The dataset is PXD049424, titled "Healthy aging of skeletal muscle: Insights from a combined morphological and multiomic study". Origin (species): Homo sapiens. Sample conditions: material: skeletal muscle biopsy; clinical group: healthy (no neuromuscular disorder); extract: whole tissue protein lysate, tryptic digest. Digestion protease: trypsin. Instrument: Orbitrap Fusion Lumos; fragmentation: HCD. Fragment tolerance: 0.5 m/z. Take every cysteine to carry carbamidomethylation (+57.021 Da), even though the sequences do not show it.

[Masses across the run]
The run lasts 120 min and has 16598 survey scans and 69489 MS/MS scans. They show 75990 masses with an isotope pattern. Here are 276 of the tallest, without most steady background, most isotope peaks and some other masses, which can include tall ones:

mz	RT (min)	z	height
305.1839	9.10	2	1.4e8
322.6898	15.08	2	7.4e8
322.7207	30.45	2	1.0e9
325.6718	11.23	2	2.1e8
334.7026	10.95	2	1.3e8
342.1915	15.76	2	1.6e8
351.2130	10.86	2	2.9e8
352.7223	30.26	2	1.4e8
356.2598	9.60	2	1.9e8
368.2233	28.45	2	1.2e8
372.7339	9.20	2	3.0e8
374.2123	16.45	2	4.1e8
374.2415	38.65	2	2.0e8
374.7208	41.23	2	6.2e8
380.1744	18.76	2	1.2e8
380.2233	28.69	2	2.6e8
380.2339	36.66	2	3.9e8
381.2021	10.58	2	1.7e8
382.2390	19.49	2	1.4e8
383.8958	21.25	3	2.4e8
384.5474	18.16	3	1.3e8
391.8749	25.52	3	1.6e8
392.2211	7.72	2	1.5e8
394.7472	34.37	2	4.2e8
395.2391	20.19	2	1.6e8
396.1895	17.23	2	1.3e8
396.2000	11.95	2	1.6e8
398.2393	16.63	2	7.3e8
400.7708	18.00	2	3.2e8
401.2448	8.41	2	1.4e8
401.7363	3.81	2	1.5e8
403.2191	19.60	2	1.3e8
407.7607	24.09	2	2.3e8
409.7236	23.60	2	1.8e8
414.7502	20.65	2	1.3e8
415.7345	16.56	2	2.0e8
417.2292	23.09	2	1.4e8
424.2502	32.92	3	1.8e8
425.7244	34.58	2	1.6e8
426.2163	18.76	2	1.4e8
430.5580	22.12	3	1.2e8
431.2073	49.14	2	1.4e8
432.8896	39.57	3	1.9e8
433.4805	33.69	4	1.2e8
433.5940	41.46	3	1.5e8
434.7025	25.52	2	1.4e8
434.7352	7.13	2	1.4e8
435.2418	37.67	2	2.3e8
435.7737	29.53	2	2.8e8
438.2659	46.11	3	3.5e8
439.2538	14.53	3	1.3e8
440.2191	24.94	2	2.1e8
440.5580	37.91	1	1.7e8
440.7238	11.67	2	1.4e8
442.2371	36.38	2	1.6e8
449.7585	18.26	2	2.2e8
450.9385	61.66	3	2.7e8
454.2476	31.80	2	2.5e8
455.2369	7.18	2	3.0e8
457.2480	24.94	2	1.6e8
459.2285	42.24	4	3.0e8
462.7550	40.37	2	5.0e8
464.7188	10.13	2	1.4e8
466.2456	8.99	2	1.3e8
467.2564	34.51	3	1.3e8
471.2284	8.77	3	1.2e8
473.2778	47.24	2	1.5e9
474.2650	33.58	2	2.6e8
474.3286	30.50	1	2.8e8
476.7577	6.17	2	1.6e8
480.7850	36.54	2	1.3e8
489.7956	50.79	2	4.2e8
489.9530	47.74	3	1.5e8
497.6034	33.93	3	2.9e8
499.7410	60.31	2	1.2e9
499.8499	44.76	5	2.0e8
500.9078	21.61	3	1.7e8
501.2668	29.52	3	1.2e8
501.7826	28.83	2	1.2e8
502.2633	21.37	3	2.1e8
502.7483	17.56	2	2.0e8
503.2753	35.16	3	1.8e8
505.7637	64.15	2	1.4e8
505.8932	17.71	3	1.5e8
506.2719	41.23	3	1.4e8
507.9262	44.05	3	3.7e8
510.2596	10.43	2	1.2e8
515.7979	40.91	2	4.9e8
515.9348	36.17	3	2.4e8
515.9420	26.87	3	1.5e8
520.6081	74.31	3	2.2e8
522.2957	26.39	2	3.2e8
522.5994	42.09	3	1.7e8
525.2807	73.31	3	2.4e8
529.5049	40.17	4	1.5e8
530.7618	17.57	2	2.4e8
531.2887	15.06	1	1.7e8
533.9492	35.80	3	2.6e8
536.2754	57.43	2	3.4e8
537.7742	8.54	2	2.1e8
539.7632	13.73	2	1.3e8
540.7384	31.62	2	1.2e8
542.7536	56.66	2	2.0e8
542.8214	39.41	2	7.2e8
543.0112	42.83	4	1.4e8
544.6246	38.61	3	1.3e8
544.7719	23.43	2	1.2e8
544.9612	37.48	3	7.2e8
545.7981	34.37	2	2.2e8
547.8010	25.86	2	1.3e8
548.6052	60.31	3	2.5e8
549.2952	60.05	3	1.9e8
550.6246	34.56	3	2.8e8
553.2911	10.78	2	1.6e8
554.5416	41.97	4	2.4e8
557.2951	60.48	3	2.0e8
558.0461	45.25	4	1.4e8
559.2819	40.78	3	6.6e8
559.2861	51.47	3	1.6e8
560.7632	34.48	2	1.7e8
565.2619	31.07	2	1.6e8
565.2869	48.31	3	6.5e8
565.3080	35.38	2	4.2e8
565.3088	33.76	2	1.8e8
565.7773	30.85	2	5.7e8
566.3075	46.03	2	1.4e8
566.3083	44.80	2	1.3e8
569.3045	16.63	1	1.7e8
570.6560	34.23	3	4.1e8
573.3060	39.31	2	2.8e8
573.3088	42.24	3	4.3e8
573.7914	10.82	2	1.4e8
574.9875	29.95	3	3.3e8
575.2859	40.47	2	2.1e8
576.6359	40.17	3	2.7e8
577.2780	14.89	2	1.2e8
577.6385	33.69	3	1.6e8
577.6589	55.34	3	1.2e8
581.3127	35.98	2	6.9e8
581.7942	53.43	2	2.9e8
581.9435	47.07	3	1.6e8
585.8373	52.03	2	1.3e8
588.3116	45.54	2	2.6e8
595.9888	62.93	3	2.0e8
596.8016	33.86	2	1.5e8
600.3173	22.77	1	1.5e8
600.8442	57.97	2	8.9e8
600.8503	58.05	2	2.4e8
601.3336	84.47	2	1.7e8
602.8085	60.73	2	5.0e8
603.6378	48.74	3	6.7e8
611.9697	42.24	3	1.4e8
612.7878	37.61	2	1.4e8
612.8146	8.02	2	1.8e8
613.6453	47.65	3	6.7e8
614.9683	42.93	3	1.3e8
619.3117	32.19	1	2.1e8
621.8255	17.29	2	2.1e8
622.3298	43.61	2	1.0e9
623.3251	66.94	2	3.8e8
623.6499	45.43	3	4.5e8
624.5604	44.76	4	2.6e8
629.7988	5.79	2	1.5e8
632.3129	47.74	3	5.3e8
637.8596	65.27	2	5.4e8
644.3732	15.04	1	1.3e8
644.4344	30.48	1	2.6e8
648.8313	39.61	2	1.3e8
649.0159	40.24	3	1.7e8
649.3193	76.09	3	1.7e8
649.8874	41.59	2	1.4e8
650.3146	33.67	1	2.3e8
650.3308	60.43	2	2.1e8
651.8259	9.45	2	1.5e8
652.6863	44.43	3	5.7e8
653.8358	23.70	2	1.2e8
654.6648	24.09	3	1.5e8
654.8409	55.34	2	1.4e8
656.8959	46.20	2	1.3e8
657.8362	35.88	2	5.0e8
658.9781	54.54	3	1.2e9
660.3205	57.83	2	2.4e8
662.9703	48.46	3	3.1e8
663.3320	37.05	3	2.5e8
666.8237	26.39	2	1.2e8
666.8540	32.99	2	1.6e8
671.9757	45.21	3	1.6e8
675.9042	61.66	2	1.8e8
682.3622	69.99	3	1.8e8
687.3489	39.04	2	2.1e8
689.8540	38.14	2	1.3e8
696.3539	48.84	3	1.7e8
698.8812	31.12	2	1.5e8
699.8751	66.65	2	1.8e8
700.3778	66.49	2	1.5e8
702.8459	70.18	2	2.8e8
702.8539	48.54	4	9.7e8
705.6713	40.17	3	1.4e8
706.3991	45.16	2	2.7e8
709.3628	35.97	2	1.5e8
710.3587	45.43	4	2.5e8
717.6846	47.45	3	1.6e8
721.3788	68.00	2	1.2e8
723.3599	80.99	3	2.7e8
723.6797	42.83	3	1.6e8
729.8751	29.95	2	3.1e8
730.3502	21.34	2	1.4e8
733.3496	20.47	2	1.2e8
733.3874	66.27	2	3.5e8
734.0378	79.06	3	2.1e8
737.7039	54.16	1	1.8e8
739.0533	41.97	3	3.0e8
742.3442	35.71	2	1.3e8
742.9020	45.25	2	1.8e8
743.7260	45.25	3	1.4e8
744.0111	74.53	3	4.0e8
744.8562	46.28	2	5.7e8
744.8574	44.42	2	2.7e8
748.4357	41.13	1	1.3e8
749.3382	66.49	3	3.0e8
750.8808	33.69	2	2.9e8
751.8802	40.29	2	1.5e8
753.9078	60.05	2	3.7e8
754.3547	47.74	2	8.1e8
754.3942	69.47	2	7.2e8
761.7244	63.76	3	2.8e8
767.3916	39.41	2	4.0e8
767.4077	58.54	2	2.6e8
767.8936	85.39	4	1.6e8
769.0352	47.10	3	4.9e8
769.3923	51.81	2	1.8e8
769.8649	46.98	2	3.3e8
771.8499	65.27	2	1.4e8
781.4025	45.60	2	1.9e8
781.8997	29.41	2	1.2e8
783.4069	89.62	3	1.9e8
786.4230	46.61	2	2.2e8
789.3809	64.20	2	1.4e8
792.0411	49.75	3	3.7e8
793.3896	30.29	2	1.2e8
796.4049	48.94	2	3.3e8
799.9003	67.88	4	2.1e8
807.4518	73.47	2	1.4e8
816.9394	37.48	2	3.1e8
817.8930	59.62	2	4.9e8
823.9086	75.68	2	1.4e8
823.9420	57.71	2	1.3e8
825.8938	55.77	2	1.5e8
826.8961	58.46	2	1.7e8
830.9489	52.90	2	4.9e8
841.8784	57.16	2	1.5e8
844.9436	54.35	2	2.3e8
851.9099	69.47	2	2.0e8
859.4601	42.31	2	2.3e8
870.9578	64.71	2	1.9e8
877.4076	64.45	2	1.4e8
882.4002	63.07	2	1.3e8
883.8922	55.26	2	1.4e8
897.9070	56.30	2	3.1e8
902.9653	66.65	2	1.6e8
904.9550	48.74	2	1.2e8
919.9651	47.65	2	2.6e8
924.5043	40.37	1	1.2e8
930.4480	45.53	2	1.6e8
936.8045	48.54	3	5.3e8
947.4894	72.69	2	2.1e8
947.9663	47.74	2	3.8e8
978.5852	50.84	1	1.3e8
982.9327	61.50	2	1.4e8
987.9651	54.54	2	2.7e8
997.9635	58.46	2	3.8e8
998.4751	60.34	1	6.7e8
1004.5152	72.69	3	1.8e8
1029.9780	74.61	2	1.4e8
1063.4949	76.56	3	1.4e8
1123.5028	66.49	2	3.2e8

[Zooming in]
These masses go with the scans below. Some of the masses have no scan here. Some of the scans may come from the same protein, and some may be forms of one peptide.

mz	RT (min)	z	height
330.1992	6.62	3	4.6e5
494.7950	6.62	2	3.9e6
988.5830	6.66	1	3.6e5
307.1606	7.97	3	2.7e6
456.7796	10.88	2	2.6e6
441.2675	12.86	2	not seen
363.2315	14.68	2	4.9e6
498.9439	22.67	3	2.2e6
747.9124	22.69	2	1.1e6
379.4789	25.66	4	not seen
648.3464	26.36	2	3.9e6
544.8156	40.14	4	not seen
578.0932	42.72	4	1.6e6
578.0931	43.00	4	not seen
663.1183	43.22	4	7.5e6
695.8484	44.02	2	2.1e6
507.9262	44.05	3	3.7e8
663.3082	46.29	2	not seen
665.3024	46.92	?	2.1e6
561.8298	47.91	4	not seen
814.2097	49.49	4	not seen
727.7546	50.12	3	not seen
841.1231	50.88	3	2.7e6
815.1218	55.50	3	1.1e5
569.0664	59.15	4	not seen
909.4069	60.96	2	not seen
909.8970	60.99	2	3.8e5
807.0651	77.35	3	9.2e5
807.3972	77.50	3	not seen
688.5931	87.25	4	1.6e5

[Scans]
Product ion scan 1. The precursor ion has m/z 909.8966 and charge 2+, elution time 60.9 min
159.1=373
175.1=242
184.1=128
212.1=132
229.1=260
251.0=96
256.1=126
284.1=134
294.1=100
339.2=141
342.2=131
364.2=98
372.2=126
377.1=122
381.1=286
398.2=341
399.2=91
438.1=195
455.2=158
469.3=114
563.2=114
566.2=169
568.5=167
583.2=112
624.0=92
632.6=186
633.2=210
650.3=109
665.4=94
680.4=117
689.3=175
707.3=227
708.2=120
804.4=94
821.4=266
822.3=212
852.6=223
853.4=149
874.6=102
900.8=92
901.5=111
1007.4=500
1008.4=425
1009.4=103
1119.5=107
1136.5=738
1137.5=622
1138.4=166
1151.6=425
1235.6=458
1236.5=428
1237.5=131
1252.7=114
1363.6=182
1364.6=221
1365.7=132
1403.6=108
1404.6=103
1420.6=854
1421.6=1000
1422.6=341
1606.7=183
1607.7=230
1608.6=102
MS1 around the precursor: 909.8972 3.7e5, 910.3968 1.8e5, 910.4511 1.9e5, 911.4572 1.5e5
Identified fragments: 175.1 -> y1 | 377.1 -> y3 | 563.2 -> y4 | 650.3 -> y5 | 707.3 -> y6 | 822.3 -> y7 | 1008.4 -> y8 | 1137.5 -> y9 | 1236.5 -> y10 | 1364.6 -> y11 | 1421.6 -> y12 | 1607.7 -> y13 | 804.4 -> y13++ | 212.1 -> b2 | 398.2 -> b3 | 455.2 -> b4 | 583.2 -> b5 | 633.2 -> y5-NH3 | 689.3 -> y6-H2O | 1119.5 -> y9-H2O | 1403.6 -> y12-H2O | 381.1 -> b3-NH3 | 438.1 -> b4-NH3 | 566.2 -> b5-NH3 | 665.4 -> b6-NH3 | 184.1 -> a2 | 900.8 -> precursor-H2O++ | 159.1 -> imm. W | 399.2 -> b3 iso1 | 708.2 -> y6 iso1 | 1009.4 -> y8 iso1 | 1138.4 -> y9 iso1 | 1237.5 -> y10 iso1 | 1365.7 -> y11 iso1 | 1422.6 -> y12 iso1 | 1608.6 -> y13 iso1
Peptide matches:
- NPWGQVEWN(+0.98)GSWSDR (prob. 85%)

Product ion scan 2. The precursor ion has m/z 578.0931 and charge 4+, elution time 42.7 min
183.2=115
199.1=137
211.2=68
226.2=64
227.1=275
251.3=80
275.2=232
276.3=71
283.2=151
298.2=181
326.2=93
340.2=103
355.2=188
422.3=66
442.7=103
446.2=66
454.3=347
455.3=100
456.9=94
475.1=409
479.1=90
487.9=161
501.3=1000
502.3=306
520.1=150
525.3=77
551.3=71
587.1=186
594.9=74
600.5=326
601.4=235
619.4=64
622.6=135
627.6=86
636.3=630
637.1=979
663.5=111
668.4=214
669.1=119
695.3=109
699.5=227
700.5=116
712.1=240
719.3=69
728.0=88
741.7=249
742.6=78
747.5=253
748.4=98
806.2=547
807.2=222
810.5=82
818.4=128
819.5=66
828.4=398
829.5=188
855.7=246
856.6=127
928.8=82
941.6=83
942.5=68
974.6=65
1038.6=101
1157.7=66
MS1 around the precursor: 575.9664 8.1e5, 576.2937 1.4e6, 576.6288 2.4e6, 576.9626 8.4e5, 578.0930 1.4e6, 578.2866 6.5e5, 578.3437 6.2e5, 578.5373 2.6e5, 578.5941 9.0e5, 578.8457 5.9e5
Identified fragments: 275.2 -> y2 | 501.3 -> y4 | 251.3 -> y4++ | 600.5 -> y5 | 699.5 -> y6 | 828.4 -> y7 | 941.6 -> y8 | 1038.6 -> y9 | 520.1 -> y9++ | 668.4 -> y12++ | 446.2 -> y12+++ | 587.1 -> y16+++ | 928.8 -> y17++ | 619.4 -> y17+++ | 728.0 -> y20+++ | 226.2 -> b2 | 355.2 -> b3 | 454.3 -> b4 | 551.3 -> b5 | 747.5 -> b7 | 974.6 -> b9 | 487.9 -> b9++ | 741.7 -> b14++ | 806.2 -> b15++ | 855.7 -> b16++ | 810.5 -> y7-H2O | 627.6 -> b12-H2O++ | 479.1 -> y13+++ or b9-H2O++ | 636.3 -> b12++ or b18+++ | 455.3 -> b4 iso1 | 502.3 -> y4 iso1 | 700.5 -> y6 iso1 | 748.4 -> b7 iso1 | 829.5 -> y7 iso1
Peptide matches:
- KPEVPPVKVPEAPIEVVPEKK (prob. 99%)

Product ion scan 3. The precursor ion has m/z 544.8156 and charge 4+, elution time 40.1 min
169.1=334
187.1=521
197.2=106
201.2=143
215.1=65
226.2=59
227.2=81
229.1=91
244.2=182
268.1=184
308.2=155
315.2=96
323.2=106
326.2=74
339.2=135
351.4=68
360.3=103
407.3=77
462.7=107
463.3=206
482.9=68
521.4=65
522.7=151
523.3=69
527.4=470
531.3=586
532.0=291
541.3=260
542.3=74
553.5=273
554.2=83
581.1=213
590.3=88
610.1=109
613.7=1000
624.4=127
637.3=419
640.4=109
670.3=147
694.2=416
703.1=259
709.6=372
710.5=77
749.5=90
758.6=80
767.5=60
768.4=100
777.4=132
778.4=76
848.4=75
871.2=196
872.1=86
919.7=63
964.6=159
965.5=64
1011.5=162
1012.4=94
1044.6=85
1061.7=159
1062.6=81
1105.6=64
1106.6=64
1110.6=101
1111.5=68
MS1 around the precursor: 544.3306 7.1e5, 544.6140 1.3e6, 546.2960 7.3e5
Identified fragments: 244.2 -> y2 | 315.2 -> y3 | 541.3 -> y5 | 640.4 -> y6 | 768.4 -> y7 | 964.6 -> y9 | 482.9 -> y9++ | 1061.7 -> y10 | 531.3 -> y10++ | 694.2 -> y13++ | 758.6 -> y14++ | 871.2 -> y16++ | 919.7 -> y17++ | 613.7 -> y17+++ | 637.3 -> y18+++ | 670.3 -> y19+++ | 169.1 -> b2 | 268.1 -> b3 | 339.2 -> b4 | 226.2 -> y2-H2O | 227.2 -> y2-NH3 | 523.3 -> y5-H2O | 749.5 -> y14-H2O++ | 581.1 -> y11++ or y16+++ | 542.3 -> y5 iso1 | 965.5 -> y9 iso1 | 1062.6 -> y10 iso1
Peptide matches:
- APVAPPKEPEVPPVKVPEAPK (prob. 99%)

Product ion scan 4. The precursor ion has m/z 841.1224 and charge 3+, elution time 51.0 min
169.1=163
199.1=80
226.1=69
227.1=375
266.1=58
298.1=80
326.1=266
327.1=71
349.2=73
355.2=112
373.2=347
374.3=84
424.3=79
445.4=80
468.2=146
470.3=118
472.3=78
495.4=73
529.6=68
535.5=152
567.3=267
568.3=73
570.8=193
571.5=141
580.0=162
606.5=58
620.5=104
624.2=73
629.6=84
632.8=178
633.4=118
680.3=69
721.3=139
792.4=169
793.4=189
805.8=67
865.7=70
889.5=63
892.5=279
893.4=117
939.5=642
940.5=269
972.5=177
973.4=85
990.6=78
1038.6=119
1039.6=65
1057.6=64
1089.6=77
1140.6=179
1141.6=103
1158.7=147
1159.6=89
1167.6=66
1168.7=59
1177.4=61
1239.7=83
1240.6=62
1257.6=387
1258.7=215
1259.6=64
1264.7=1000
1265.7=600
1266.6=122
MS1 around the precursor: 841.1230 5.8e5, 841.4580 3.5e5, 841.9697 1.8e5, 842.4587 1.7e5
Identified fragments: 373.2 -> y3 | 472.3 -> y4 | 939.5 -> y8 | 470.3 -> y8++ | 1038.6 -> y9 | 1167.6 -> y10 | 1264.7 -> y11 | 632.8 -> y11++ | 865.7 -> y16++ | 1177.4 -> y22++ | 169.1 -> b2 | 266.1 -> b3 | 495.4 -> b5 | 721.3 -> b7 | 792.4 -> b8 | 889.5 -> b9 | 445.4 -> b9++ | 1057.6 -> b11 | 1158.7 -> b12 | 580.0 -> b12++ | 1257.6 -> b13 | 629.6 -> b13++ | 355.2 -> y3-H2O | 567.3 -> y5-H2O | 349.2 -> b4-H2O | 1140.6 -> b12-H2O | 1239.7 -> b13-H2O | 620.5 -> b13-H2O++ | 892.5 -> y17-NH3++ or y17-H2O++ | 374.3 -> y3 iso1 | 940.5 -> y8 iso1 | 1141.6 -> b12-H2O iso1 | 1159.6 -> b12 iso1 | 1168.7 -> y10 iso1 | 1258.7 -> b13 iso1 | 1265.7 -> y11 iso1
Peptide matches:
- APPTKPEAPPATVPEVPQEIVPEK (prob. 99%)

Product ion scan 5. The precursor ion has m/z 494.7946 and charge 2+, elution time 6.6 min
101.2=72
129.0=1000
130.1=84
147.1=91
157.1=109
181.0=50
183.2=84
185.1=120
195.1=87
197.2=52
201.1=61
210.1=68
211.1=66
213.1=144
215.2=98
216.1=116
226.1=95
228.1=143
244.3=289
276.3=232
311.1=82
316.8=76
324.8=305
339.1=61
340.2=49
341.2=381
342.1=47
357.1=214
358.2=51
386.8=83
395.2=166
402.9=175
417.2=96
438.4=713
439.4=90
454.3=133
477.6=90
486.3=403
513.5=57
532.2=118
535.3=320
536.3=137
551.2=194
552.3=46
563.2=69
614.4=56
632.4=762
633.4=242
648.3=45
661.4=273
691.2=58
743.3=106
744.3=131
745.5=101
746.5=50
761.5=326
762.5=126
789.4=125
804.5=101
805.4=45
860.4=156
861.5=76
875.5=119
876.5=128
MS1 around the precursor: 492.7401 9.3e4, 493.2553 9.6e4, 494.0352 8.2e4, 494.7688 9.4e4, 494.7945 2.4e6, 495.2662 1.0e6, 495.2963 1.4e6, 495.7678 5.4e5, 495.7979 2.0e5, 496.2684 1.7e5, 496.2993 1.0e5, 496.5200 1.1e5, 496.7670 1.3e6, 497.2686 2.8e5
Identified fragments: 147.1 -> y1 | 244.3 -> y2 | 341.2 -> y3 | 438.4 -> y4 | 535.3 -> y5 | 632.4 -> y6 | 316.8 -> y6++ | 761.5 -> y7 | 860.4 -> y8 | 228.1 -> b2 | 357.1 -> b3 | 454.3 -> b4 | 551.2 -> b5 | 648.3 -> b6 | 324.8 -> b6++ | 129.0 -> y1-H2O | 226.1 -> y2-H2O | 614.4 -> y6-H2O | 743.3 -> y7-H2O | 210.1 -> b2-H2O | 339.1 -> b3-H2O | 101.2 -> a1 | 486.3 -> precursor-H2O++ | 358.2 -> b3 iso1 | 439.4 -> y4 iso1 | 536.3 -> y5 iso1 | 552.3 -> b5 iso1 | 633.4 -> y6 iso1 | 762.5 -> y7 iso1 | 861.5 -> y8 iso1
Peptide matches:
- KVEPPPPPK (prob. 99%)

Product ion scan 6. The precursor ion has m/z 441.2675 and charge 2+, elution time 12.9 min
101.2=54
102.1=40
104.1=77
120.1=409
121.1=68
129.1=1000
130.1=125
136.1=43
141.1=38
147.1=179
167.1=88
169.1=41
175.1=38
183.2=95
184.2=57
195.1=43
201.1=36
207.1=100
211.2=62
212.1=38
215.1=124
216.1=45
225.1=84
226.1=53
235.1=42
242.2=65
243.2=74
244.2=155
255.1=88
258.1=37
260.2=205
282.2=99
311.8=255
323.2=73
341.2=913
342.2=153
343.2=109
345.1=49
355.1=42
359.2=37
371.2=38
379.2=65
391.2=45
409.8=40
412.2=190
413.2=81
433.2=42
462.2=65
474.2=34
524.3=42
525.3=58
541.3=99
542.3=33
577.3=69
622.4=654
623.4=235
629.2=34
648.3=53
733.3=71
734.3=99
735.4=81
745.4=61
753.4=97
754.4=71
Identified fragments: 147.1 -> y1 | 244.2 -> y2 | 341.2 -> y3 | 412.2 -> y4 | 525.3 -> y5 | 622.4 -> y6 | 311.8 -> y6++ | 753.4 -> y7 | 260.2 -> b2 | 541.3 -> b5 | 129.1 -> y1-H2O | 323.2 -> y3-H2O | 242.2 -> b2-H2O | 243.2 -> b2-NH3 | 524.3 -> b5-NH3 | 101.2 -> a1 | 104.1 -> imm. M | 542.3 -> b5 iso1 | 623.4 -> y6 iso1
Peptide matches:
- KMPLAPPK (prob. 99%)

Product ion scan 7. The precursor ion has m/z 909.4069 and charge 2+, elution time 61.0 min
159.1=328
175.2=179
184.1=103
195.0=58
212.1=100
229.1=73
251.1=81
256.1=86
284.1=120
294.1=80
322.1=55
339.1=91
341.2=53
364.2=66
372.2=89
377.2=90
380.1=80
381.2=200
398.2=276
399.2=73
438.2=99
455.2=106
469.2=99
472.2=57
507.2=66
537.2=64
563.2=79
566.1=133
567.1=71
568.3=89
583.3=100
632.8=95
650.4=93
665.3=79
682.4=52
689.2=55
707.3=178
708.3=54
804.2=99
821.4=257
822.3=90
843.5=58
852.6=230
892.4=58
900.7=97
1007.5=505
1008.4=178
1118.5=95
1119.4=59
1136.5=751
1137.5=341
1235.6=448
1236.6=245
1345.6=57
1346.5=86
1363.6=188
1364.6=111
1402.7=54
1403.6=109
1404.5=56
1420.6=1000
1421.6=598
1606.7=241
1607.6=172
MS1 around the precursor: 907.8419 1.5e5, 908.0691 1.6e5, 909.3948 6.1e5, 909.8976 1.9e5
Against scan 1, the neutral mass is about 0.98 Da lighter. Recurring here: scan 1's b3, b4, b5, y1, y3, y4, y5 and y6.
Identified fragments: 175.2 -> y1 | 377.2 -> y3 | 563.2 -> y4 | 650.4 -> y5 | 707.3 -> y6 | 821.4 -> y7 | 1007.5 -> y8 | 1136.5 -> y9 | 1235.6 -> y10 | 1363.6 -> y11 | 1420.6 -> y12 | 1606.7 -> y13 | 852.6 -> y14++ | 212.1 -> b2 | 398.2 -> b3 | 455.2 -> b4 | 583.3 -> b5 | 682.4 -> b6 | 689.2 -> y6-H2O | 1118.5 -> y9-H2O | 1345.6 -> y11-H2O | 1346.5 -> y11-NH3 | 1402.7 -> y12-H2O | 1403.6 -> y12-NH3 | 843.5 -> y14-H2O++ | 195.0 -> b2-NH3 | 380.1 -> b3-H2O | 381.2 -> b3-NH3 | 438.2 -> b4-NH3 | 566.1 -> b5-NH3 | 665.3 -> b6-NH3 | 184.1 -> a2 | 900.7 -> precursor-H2O++ | 159.1 -> imm. W | 399.2 -> b3 iso1 | 708.3 -> y6 iso1 | 822.3 -> y7 iso1 | 1008.4 -> y8 iso1 | 1137.5 -> y9 iso1 | 1236.6 -> y10 iso1 | 1364.6 -> y11 iso1 | 1404.5 -> y12-NH3 iso1 | 1421.6 -> y12 iso1 | 1607.6 -> y13 iso1
Peptide matches:
- NPWGQVEWNGSWSDR (prob. 99%)

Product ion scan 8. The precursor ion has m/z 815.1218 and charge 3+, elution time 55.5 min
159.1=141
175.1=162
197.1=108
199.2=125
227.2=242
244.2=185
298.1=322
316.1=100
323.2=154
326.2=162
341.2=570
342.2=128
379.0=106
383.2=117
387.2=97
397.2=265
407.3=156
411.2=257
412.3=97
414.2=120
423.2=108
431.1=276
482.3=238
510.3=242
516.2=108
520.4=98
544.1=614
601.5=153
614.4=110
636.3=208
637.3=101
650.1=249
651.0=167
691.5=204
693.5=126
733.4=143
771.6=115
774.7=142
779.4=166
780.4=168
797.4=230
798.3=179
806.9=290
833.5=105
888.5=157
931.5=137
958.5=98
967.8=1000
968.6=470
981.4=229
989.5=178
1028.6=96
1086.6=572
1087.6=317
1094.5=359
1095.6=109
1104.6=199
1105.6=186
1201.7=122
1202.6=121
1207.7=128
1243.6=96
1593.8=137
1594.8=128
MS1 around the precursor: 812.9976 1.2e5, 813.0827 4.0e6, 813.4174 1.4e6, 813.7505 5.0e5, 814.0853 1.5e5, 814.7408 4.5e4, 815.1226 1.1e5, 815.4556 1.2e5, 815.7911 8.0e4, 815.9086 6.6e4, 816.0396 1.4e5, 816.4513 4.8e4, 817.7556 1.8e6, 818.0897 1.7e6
Identified fragments: 244.2 -> y2 | 341.2 -> y3 | 779.4 -> y7 | 1104.6 -> y10 | 1201.7 -> y11 | 601.5 -> y11++ | 650.1 -> y12++ | 693.5 -> y13++ | 806.9 -> y15++ | 967.8 -> y18++ | 197.1 -> b2 | 326.2 -> b3 | 397.2 -> b4 | 510.3 -> b5 | 227.2 -> y2-NH3 | 323.2 -> y3-H2O | 989.5 -> y9-H2O | 1593.8 -> y15-H2O | 797.4 -> y15-H2O++ | 958.5 -> y18-H2O++ | 298.1 -> a3 | 482.3 -> a5 | 1594.8 -> y15-H2O iso1
Peptide matches:
- VPEAIPPKPESPPPEVPEVLPPK (prob. 99%)

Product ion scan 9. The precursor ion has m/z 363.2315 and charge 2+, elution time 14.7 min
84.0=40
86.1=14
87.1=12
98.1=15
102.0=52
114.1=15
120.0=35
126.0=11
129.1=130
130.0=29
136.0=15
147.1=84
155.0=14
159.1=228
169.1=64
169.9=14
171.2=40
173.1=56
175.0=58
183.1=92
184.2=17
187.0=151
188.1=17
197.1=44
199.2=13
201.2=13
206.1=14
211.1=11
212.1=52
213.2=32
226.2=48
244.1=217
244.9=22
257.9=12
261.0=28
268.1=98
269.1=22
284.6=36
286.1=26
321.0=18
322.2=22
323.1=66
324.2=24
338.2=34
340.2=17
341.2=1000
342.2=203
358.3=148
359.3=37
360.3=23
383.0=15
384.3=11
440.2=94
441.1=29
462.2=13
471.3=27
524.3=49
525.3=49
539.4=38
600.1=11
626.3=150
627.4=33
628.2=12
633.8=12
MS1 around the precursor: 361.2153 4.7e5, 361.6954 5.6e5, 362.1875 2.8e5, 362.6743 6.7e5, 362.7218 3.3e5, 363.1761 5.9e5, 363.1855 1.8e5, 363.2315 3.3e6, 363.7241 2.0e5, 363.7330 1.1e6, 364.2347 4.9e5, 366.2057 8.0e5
Identified fragments: 147.1 -> y1 | 244.1 -> y2 | 341.2 -> y3 | 440.2 -> y4 | 539.4 -> y5 | 626.3 -> y6 | 187.0 -> b2 | 286.1 -> b3 | 129.1 -> y1-H2O | 226.2 -> y2-H2O | 323.1 -> y3-H2O | 169.1 -> b2-H2O | 268.1 -> b3-H2O | 159.1 -> a2 | 441.1 -> y4 iso1 | 627.4 -> y6 iso1
Peptide matches:
- VSVVPPK (prob. 99%)

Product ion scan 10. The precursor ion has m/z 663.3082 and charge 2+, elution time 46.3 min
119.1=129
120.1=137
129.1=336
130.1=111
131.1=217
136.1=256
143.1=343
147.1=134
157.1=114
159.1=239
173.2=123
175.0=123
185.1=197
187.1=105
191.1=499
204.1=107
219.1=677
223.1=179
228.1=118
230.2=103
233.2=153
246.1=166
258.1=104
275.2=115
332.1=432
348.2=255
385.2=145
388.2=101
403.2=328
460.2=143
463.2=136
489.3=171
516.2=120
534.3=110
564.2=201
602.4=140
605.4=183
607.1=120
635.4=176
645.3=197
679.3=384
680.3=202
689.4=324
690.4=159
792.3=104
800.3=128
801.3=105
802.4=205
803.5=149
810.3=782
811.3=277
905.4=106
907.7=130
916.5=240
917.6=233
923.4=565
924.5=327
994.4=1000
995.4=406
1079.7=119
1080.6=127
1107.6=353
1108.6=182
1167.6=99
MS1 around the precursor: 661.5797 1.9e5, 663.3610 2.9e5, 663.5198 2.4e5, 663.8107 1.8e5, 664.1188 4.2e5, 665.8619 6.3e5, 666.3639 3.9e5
Identified fragments: 147.1 -> y1 | 204.1 -> y2 | 348.2 -> y4 | 463.2 -> y5 | 564.2 -> y6 | 679.3 -> y7 | 810.3 -> y8 | 923.4 -> y9 | 994.4 -> y10 | 1107.6 -> y11 | 219.1 -> b2 | 332.1 -> b3 | 403.2 -> b4 | 516.2 -> b5 | 129.1 -> y1-H2O | 187.1 -> y2-NH3 | 792.3 -> y8-H2O | 905.4 -> y9-H2O | 385.2 -> b4-H2O | 191.1 -> a2 | 680.3 -> y7 iso1 | 811.3 -> y8 iso1 | 924.5 -> y9 iso1 | 995.4 -> y10 iso1 | 1108.6 -> y11 iso1
Peptide matches:
- SMIALMDTDGSGK (prob. 99%)

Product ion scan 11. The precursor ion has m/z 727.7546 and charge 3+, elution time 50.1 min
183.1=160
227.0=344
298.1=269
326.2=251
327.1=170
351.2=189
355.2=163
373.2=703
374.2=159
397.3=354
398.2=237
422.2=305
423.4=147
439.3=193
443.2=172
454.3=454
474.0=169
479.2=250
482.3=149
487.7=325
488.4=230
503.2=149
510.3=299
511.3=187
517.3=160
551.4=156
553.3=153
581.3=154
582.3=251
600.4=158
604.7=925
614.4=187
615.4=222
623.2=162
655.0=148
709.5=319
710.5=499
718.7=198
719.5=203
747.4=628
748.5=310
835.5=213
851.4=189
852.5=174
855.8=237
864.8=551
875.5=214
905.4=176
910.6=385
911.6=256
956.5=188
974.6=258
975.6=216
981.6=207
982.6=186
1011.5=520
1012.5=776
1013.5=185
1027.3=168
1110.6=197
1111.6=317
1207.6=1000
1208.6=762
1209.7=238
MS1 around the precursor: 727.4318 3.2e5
Compared with scan 2, this peptide measures about 128.10 Da lighter. Shared peaks include that scan's b3, b4, b5, b7 and b9. Shifted by that mass, divided by the ion's charge: that scan's y4 to 373.2 (y3 here), y9 to 910.6 (y8 here), y12++ to 604.7 (y11++ here), y17++ to 864.8 (y16++ here).
Identified fragments: 373.2 -> y3 | 910.6 -> y8 | 981.6 -> y9 | 1110.6 -> y10 | 1207.6 -> y11 | 604.7 -> y11++ | 864.8 -> y16++ | 1027.3 -> y19++ | 355.2 -> b3 | 454.3 -> b4 | 551.4 -> b5 | 747.4 -> b7 | 875.5 -> b8 | 974.6 -> b9 | 553.3 -> y5-H2O | 748.5 -> b7 iso1 | 911.6 -> y8 iso1 | 1208.6 -> y11 iso1
Peptide matches:
- KPEVPPVKVPEAPIEVVPEK (prob. 99%)

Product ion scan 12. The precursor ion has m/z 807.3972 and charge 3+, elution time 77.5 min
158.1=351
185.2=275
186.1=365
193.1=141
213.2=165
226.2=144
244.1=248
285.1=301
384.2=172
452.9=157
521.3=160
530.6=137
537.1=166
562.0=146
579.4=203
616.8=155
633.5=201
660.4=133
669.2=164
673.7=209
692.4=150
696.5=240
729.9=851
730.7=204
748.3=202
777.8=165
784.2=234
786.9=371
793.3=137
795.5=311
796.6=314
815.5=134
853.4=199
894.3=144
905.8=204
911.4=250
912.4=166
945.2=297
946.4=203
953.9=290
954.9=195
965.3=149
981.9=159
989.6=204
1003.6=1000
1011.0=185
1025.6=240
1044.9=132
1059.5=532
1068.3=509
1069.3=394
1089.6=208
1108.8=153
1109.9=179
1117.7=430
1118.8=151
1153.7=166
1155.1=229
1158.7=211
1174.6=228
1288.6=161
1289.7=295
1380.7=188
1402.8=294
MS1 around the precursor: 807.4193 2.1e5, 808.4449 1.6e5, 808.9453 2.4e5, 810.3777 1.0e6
Identified fragments: 633.5 -> y5 | 748.3 -> y6 | 911.4 -> y7 | 1380.7 -> y11 | 953.9 -> y16++ | 1011.0 -> y17++ | 1068.3 -> y18++ | 1117.7 -> y19++ | 186.1 -> b2 | 285.1 -> b3 | 158.1 -> a2 | 894.3 -> b16++ or y7-NH3 | 912.4 -> y7 iso1
Peptide matches:
- NAVNDAGFHLNNQLYDIITMR isolated at M+1 (prob. 65%)
- NAVN(+0.98)DAGFHLNNQLYDIITMR (prob. 15%)

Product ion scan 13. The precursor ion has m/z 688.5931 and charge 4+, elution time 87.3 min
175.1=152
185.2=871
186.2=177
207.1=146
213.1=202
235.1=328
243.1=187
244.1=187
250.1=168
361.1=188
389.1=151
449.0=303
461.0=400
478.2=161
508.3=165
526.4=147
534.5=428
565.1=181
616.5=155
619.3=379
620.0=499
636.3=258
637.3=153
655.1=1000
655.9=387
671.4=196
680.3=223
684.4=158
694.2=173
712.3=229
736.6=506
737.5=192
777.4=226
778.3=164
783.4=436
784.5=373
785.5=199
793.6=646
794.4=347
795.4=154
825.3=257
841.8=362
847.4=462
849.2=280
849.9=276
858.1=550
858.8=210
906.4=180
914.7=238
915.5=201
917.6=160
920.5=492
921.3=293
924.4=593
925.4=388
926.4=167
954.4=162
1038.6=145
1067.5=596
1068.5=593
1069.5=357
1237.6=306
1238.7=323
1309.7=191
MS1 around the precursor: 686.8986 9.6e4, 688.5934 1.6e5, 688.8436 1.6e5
Identified fragments: 175.1 -> y1 | 361.1 -> y2 | 508.3 -> y3 | 636.3 -> y4 | 783.4 -> y5 | 920.5 -> y6 | 461.0 -> y6++ | 1067.5 -> y7 | 534.5 -> y7++ | 1237.6 -> y9 | 655.1 -> y10++ | 736.6 -> y11++ | 793.6 -> y12++ | 858.1 -> y13++ | 914.7 -> y14++ | 847.4 -> y20+++ | 213.1 -> b2 | 777.4 -> b7 | 389.1 -> b7++ | 924.4 -> b8 | 906.4 -> b8-H2O | 185.2 -> a2 | 684.4 -> precursor-H2O++++ | 921.3 -> y6 iso1 | 925.4 -> b8 iso1
Peptide matches:
- VIPHDQSFIENYAGIFHFQFWR (prob. 99%)

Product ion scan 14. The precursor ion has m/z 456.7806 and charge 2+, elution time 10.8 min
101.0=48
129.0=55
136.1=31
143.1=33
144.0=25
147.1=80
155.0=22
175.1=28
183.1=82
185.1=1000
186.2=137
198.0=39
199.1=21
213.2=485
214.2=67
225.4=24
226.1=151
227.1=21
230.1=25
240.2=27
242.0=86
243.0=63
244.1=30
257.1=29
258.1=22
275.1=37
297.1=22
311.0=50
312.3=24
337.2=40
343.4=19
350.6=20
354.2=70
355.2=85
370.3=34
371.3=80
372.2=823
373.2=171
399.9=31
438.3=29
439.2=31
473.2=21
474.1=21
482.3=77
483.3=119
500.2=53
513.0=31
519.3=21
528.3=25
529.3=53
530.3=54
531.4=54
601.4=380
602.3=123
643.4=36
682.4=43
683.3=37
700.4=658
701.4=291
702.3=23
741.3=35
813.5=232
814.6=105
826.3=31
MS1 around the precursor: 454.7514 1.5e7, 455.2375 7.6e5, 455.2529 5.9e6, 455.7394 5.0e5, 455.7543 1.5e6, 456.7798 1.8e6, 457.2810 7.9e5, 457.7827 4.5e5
Identified fragments: 147.1 -> y1 | 275.1 -> y2 | 372.2 -> y3 | 500.2 -> y4 | 601.4 -> y5 | 700.4 -> y6 | 813.5 -> y7 | 213.2 -> b2 | 312.3 -> b3 | 257.1 -> y2-H2O | 354.2 -> y3-H2O | 355.2 -> y3-NH3 | 482.3 -> y4-H2O | 483.3 -> y4-NH3 | 682.4 -> y6-H2O | 185.1 -> a2 | 373.2 -> y3 iso1 | 602.3 -> y5 iso1 | 701.4 -> y6 iso1 | 814.6 -> y7 iso1
Peptide matches:
- VLVTQPQK (prob. 99%)

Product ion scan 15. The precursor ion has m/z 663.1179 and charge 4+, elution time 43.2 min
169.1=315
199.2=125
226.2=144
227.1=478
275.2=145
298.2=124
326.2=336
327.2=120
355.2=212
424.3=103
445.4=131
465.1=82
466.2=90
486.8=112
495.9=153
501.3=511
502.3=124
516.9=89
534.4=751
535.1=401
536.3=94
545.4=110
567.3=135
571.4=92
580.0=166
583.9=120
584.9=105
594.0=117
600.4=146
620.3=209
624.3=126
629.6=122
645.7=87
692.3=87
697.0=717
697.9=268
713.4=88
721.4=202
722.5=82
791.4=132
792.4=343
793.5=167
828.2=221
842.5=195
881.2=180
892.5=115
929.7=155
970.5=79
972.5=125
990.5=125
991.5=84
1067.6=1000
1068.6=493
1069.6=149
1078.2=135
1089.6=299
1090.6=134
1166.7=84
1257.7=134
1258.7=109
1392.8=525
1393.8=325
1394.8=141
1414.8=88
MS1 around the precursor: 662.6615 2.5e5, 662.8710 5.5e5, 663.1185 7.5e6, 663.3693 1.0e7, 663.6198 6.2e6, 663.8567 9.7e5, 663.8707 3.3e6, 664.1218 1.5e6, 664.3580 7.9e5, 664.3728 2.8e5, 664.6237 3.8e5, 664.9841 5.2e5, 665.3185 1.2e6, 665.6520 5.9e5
Compared with scan 4, this peptide measures about 128.10 Da heavier. Shared peaks include that scan's b2, b7, b9++, b12++, b13 and b13++. Moved by the same mass, divided by the ion's charge: that scan's y3 to 501.3 (y4 here), y4 to 600.4 (y5 here), y8 to 1067.6 (y9 here), y8++ to 534.4 (y9++ here), y9 to 1166.7 (y10 here).
Identified fragments: 275.2 -> y2 | 501.3 -> y4 | 600.4 -> y5 | 713.4 -> y6 | 842.5 -> y7 | 970.5 -> y8 | 1067.6 -> y9 | 534.4 -> y9++ | 1166.7 -> y10 | 583.9 -> y10++ | 1392.8 -> y12 | 697.0 -> y12++ | 465.1 -> y12+++ | 881.2 -> y16++ | 929.7 -> y17++ | 1078.2 -> y20++ | 169.1 -> b2 | 721.4 -> b7 | 445.4 -> b9++ | 580.0 -> b12++ | 1257.7 -> b13 | 629.6 -> b13++ | 620.3 -> b13-H2O++ or y17+++ | 792.4 -> b8 or b16++ | 502.3 -> y4 iso1 | 722.5 -> b7 iso1 | 1068.6 -> y9 iso1 | 1258.7 -> b13 iso1 | 1393.8 -> y12 iso1
Peptide matches:
- APPTKPEAPPATVPEVPQEIVPEKK (prob. 99%)

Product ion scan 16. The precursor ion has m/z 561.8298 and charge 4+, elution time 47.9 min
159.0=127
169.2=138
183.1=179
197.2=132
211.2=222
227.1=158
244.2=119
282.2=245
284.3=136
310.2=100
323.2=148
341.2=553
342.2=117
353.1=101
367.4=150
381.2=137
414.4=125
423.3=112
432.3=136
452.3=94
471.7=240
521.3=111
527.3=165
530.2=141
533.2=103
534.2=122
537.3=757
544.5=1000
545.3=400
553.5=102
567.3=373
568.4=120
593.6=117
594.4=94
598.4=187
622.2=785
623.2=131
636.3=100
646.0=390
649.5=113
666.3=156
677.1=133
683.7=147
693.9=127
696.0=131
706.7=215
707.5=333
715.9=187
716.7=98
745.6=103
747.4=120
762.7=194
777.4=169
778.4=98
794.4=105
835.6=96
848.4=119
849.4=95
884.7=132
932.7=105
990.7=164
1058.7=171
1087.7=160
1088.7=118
Identified fragments: 244.2 -> y2 | 341.2 -> y3 | 567.3 -> y5 | 284.3 -> y5++ | 666.3 -> y6 | 794.4 -> y7 | 990.7 -> y9 | 1087.7 -> y10 | 544.5 -> y10++ | 835.6 -> y15++ | 932.7 -> y17++ | 622.2 -> y17+++ | 646.0 -> y18+++ | 197.2 -> b2 | 310.2 -> b3 | 381.2 -> b4 | 1058.7 -> b10 | 530.2 -> b10++ | 323.2 -> y3-H2O | 452.3 -> y4-H2O | 777.4 -> y7-NH3 | 169.2 -> a2 | 282.2 -> a3 | 568.4 -> y5 iso1 | 778.4 -> y7-NH3 iso1 | 1088.7 -> y10 iso1
Peptide matches:
- VPLAPPKEPEVPPVKVPEPPK (prob. 99%)

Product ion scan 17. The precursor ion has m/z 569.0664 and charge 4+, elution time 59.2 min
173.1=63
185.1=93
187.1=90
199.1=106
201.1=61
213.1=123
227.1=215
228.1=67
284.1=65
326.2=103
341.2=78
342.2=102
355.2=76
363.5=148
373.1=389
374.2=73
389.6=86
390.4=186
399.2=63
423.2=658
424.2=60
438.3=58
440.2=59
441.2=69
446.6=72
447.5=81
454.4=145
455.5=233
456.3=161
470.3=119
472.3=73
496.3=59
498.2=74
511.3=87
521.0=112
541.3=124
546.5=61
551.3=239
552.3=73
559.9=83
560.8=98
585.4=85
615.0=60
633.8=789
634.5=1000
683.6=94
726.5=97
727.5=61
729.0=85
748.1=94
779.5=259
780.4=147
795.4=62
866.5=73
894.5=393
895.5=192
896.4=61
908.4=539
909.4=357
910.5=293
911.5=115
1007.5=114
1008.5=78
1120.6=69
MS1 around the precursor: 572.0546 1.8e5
Identified fragments: 373.1 -> y3 | 187.1 -> y3++ | 472.3 -> y4 | 521.0 -> y9++ | 585.4 -> y10++ | 633.8 -> y11++ | 423.2 -> y11+++ | 748.1 -> y13++ | 454.4 -> b4 | 284.1 -> b5++ | 779.5 -> b7 | 390.4 -> b7++ | 908.4 -> b8 | 1007.5 -> b9 | 683.6 -> y12++ or y18+++ | 374.2 -> y3 iso1 | 780.4 -> b7 iso1 | 909.4 -> b8 iso1 | 1008.5 -> b9 iso1
Peptide matches:
- KPEVLPDEVPEALREVVPEK (prob. 99%)

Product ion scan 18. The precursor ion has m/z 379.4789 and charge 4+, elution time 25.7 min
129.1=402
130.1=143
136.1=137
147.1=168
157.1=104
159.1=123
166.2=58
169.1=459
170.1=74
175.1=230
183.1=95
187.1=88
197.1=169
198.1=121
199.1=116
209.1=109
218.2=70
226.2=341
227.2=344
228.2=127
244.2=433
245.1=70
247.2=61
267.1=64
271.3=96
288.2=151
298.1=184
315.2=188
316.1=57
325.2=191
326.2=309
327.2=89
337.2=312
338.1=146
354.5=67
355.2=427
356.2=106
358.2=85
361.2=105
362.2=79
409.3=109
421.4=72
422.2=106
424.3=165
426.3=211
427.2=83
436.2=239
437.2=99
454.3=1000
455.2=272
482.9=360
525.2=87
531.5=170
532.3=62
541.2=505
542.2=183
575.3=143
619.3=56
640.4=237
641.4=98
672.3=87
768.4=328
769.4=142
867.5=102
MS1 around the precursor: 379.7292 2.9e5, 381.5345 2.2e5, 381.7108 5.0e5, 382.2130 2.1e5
Identified fragments: 147.1 -> y1 | 244.2 -> y2 | 315.2 -> y3 | 541.2 -> y5 | 271.3 -> y5++ | 640.4 -> y6 | 768.4 -> y7 | 867.5 -> y8 | 482.9 -> y9++ | 531.5 -> y10++ | 226.2 -> b2 | 355.2 -> b3 | 454.3 -> b4 | 129.1 -> y1-H2O | 298.1 -> y3-NH3 | 209.1 -> b2-NH3 | 337.2 -> b3-H2O | 436.2 -> b4-H2O | 426.3 -> y4-H2O or a4 | 356.2 -> b3 iso1 | 455.2 -> b4 iso1 | 542.2 -> y5 iso1 | 641.4 -> y6 iso1 | 769.4 -> y7 iso1
Peptide matches:
- KPEVPPVKVPEAPK (prob. 99%)

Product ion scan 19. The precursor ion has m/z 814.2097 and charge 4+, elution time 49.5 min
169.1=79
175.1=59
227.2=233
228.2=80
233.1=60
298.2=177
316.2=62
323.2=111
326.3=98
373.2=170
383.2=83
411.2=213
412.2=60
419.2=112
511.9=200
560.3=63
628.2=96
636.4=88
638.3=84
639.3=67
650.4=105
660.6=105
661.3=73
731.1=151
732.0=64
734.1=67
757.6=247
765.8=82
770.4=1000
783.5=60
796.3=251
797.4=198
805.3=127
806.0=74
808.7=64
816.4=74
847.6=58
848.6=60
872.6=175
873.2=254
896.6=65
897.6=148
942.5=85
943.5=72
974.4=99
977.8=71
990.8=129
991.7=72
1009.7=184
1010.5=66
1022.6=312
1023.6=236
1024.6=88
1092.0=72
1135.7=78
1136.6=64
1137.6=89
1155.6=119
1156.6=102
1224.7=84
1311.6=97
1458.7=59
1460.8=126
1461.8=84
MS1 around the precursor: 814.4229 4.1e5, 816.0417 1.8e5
Identified fragments: 373.2 -> y3 | 1022.6 -> y9 | 511.9 -> y9++ | 1135.7 -> y10 | 1460.8 -> y13 | 731.1 -> y13++ | 990.8 -> y18++ | 872.6 -> y24+++ | 638.3 -> b6 | 847.6 -> b16++ | 1155.6 -> b22-H2O++ | 942.5 -> b9-H2O or y17++ | 1023.6 -> y9 iso1 | 1136.6 -> y10 iso1 | 1461.8 -> y13 iso1
Peptide matches:
- KVPEAIPPKPESPPPEVPEVLPPKEVVPEK isolated at M+1 (prob. 90%)

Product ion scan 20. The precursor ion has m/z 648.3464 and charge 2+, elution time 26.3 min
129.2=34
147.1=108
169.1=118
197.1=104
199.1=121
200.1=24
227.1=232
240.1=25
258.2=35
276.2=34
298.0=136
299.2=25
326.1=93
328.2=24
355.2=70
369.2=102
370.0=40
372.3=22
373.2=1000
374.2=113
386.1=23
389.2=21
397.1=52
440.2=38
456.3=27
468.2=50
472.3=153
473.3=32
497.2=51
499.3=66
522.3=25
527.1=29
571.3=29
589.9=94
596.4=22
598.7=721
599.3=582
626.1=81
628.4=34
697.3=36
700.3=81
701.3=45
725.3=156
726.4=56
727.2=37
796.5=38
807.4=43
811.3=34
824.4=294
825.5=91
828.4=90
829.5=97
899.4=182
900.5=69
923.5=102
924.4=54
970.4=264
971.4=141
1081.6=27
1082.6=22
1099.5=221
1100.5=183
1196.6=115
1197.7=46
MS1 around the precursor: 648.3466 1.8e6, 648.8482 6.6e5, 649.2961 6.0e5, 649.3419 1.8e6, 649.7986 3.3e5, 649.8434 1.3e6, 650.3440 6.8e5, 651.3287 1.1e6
Identified fragments: 147.1 -> y1 | 276.2 -> y2 | 373.2 -> y3 | 472.3 -> y4 | 571.3 -> y5 | 700.3 -> y6 | 828.4 -> y7 | 899.4 -> y8 | 970.4 -> y9 | 1099.5 -> y10 | 1196.6 -> y11 | 598.7 -> y11++ | 197.1 -> b2 | 326.1 -> b3 | 397.1 -> b4 | 468.2 -> b5 | 596.4 -> b6 | 725.3 -> b7 | 824.4 -> b8 | 923.5 -> b9 | 258.2 -> y2-H2O | 355.2 -> y3-H2O | 1081.6 -> y10-H2O | 589.9 -> y11-H2O++ | 807.4 -> b8-NH3 | 169.1 -> a2 | 298.0 -> a3 | 369.2 -> a4 | 440.2 -> a5 | 697.3 -> a7 | 796.5 -> a8 | 374.2 -> y3 iso1 | 473.3 -> y4 iso1 | 701.3 -> y6 iso1 | 726.4 -> b7 iso1 | 825.5 -> b8 iso1 | 900.5 -> y8 iso1 | 924.4 -> b9 iso1 | 971.4 -> y9 iso1 | 1100.5 -> y10 iso1 | 1197.7 -> y11 iso1
Peptide matches:
- VPEAAQEVVPEK (prob. 99%)

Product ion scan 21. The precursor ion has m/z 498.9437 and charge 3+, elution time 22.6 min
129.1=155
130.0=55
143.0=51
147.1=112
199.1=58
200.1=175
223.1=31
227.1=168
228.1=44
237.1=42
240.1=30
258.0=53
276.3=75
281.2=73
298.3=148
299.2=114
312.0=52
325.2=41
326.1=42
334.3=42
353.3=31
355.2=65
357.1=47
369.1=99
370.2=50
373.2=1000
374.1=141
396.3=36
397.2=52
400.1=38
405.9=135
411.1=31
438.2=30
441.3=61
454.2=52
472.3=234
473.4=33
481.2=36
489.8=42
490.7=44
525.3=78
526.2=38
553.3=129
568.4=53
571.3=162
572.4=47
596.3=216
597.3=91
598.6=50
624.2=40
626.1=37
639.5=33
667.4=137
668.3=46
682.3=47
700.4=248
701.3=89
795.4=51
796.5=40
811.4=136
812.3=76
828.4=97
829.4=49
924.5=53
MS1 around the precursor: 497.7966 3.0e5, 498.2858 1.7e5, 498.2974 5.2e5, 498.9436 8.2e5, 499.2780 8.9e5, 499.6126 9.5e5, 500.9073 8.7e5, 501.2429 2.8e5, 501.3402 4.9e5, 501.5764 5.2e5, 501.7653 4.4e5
Compared with scan 20, the neutral mass is about 199.13 Da heavier. Shared peaks include that scan's y1, y2, y3, y4, y5, y6 and y7. Shifted by that mass: scan 20's b2 to 396.3 (b4 here), b3 to 525.3 (b5 here), b4 to 596.3 (b6 here), b5 to 667.4 (b7 here), b6 to 795.4 (b8 here).
Identified fragments: 147.1 -> y1 | 276.3 -> y2 | 373.2 -> y3 | 472.3 -> y4 | 571.3 -> y5 | 700.4 -> y6 | 828.4 -> y7 | 200.1 -> b2 | 396.3 -> b4 | 525.3 -> b5 | 596.3 -> b6 | 667.4 -> b7 | 334.3 -> b7++ | 795.4 -> b8 | 924.5 -> b9 | 129.1 -> y1-H2O | 355.2 -> y3-H2O | 682.3 -> y6-H2O | 811.4 -> y7-NH3 | 405.9 -> y7-H2O++ | 281.2 -> b3-H2O | 374.1 -> y3 iso1 | 473.4 -> y4 iso1 | 572.4 -> y5 iso1 | 597.3 -> b6 iso1 | 668.3 -> b7 iso1 | 701.3 -> y6 iso1 | 812.3 -> y7-NH3 iso1 | 829.4 -> y7 iso1
Peptide matches:
- AKVPEAAQEVVPEK (prob. 99%)

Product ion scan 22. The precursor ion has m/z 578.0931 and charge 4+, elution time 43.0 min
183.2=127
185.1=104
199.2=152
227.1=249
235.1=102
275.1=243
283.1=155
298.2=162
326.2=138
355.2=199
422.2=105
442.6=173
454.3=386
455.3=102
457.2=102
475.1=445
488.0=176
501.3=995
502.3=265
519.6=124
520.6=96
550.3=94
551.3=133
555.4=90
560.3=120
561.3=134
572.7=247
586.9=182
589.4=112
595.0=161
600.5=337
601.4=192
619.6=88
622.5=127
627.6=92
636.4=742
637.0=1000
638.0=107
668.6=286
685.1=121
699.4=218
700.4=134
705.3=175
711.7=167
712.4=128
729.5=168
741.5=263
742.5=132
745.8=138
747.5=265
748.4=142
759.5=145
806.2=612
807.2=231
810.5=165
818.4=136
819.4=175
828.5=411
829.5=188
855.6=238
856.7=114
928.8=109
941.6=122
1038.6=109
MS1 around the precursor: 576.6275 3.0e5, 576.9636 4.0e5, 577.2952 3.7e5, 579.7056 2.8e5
Same precursor as scan 2 and at about the same time. Shared peaks include that scan's y4, y5, y6, y7, y8, y9, y12++ and y17++.
Identified fragments: 275.1 -> y2 | 501.3 -> y4 | 600.5 -> y5 | 699.4 -> y6 | 828.5 -> y7 | 941.6 -> y8 | 1038.6 -> y9 | 555.4 -> y10++ | 668.6 -> y12++ | 928.8 -> y17++ | 355.2 -> b3 | 454.3 -> b4 | 551.3 -> b5 | 747.5 -> b7 | 488.0 -> b9++ | 636.4 -> b12++ | 685.1 -> b13++ | 741.5 -> b14++ | 806.2 -> b15++ | 855.6 -> b16++ | 810.5 -> y7-H2O | 455.3 -> b4 iso1 | 502.3 -> y4 iso1 | 748.4 -> b7 iso1 | 829.5 -> y7 iso1
Peptide matches:
- KPEVPPVKVPEAPIEVVPEKK (prob. 99%)

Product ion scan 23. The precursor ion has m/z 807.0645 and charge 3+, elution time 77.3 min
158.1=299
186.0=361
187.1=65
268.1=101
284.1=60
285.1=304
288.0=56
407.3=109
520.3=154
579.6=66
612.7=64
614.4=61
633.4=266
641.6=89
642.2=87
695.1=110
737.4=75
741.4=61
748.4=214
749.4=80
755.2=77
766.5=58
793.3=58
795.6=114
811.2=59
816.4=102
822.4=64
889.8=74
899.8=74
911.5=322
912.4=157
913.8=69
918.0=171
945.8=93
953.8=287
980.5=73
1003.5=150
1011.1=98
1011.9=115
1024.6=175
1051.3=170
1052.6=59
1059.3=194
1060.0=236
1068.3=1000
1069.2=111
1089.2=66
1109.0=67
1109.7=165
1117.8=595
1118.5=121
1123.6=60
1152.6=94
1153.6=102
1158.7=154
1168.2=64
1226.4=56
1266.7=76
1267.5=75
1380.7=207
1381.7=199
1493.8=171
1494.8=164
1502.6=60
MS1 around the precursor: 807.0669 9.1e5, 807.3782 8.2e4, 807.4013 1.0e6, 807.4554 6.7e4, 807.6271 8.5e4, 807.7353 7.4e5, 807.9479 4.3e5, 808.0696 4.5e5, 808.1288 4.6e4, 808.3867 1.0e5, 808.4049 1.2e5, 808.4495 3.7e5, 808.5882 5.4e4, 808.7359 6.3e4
Identified fragments: 407.3 -> y3 | 520.3 -> y4 | 633.4 -> y5 | 748.4 -> y6 | 911.5 -> y7 | 1024.6 -> y8 | 1152.6 -> y9 | 1266.7 -> y10 | 1380.7 -> y11 | 1493.8 -> y12 | 816.4 -> y13++ | 889.8 -> y14++ | 918.0 -> y15++ | 953.8 -> y16++ | 1011.1 -> y17++ | 1068.3 -> y18++ | 1117.8 -> y19++ | 186.0 -> b2 | 285.1 -> b3 | 642.2 -> b7 | 288.0 -> y2-H2O | 268.1 -> b3-NH3 | 614.4 -> a7 | 158.1 -> a2 or y1-NH3 | 749.4 -> y6 iso1 | 912.4 -> y7 iso1 | 1381.7 -> y11 iso1 | 1494.8 -> y12 iso1
Peptide matches:
- NAVNDAGFHLNNQLYDIITMR (prob. 99%)

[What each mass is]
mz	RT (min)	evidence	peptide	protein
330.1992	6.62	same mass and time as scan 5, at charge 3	KVEPPPPPK	a variant or close relative of TTN
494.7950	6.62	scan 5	KVEPPPPPK	a variant or close relative of TTN
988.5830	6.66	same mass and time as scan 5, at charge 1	KVEPPPPPK	a variant or close relative of TTN
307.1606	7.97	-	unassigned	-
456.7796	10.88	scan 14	VLVTQPQK	a variant or close relative of TTN
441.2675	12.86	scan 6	KMPLAPPK	a variant or close relative of TTN
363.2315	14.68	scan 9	VSVVPPK	a variant or close relative of TTN
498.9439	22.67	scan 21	AKVPEAAQEVVPEK	a variant or close relative of TTN
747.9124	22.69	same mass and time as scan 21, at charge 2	AKVPEAAQEVVPEK	a variant or close relative of TTN
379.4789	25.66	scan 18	KPEVPPVKVPEAPK	a variant or close relative of TTN
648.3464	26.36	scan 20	VPEAAQEVVPEK	a variant or close relative of TTN
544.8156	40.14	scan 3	APVAPPKEPEVPPVKVPEAPK	a variant or close relative of TTN
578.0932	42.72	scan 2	KPEVPPVKVPEAPIEVVPEKK	a variant or close relative of TTN
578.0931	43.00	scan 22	KPEVPPVKVPEAPIEVVPEKK	a variant or close relative of TTN
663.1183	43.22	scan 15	APPTKPEAPPATVPEVPQEIVPEKK	a variant or close relative of TTN
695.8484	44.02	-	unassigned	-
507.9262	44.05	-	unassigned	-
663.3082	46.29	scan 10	SMIALMDTDGSGK	CAPN3
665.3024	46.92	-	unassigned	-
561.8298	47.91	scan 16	VPLAPPKEPEVPPVKVPEPPK	a variant or close relative of TTN
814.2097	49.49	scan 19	KVPEAIPPKPESPPPEVPEVLPPKEVVPEK isolated at M+1	a variant or close relative of TTN
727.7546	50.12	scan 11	KPEVPPVKVPEAPIEVVPEK	a variant or close relative of TTN
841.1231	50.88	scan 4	APPTKPEAPPATVPEVPQEIVPEK	a variant or close relative of TTN
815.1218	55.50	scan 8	VPEAIPPKPESPPPEVPEVLPPK	a variant or close relative of TTN
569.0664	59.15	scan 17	KPEVLPDEVPEALREVVPEK	a variant or close relative of TTN
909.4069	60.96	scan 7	NPWGQVEWNGSWSDR	CAPN3
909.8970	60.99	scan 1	NPWGQVEWN(+0.98)GSWSDR	CAPN3
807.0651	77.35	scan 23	NAVNDAGFHLNNQLYDIITMR	CAPN3
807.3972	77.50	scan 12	NAVNDAGFHLNNQLYDIITMR isolated at M+1 (uncertain)	CAPN3
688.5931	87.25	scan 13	VIPHDQSFIENYAGIFHFQFWR	CAPN3

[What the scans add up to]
- Scans 1, 7, 10, 12, 13 and 23: 4 peptides of Calpain-3 (CAPN3, P20807). These scans cover residues 148-169, 358-372, 699-711 and 749-769 of its 821 residues.
- Scans 2, 3, 4, 5, 6, 8, 9, 11, 14, 15, 16, 17, 18, 19, 20, 21 and 22: 16 peptides of Titin (TTN, Q8WZ42) or of its close relatives.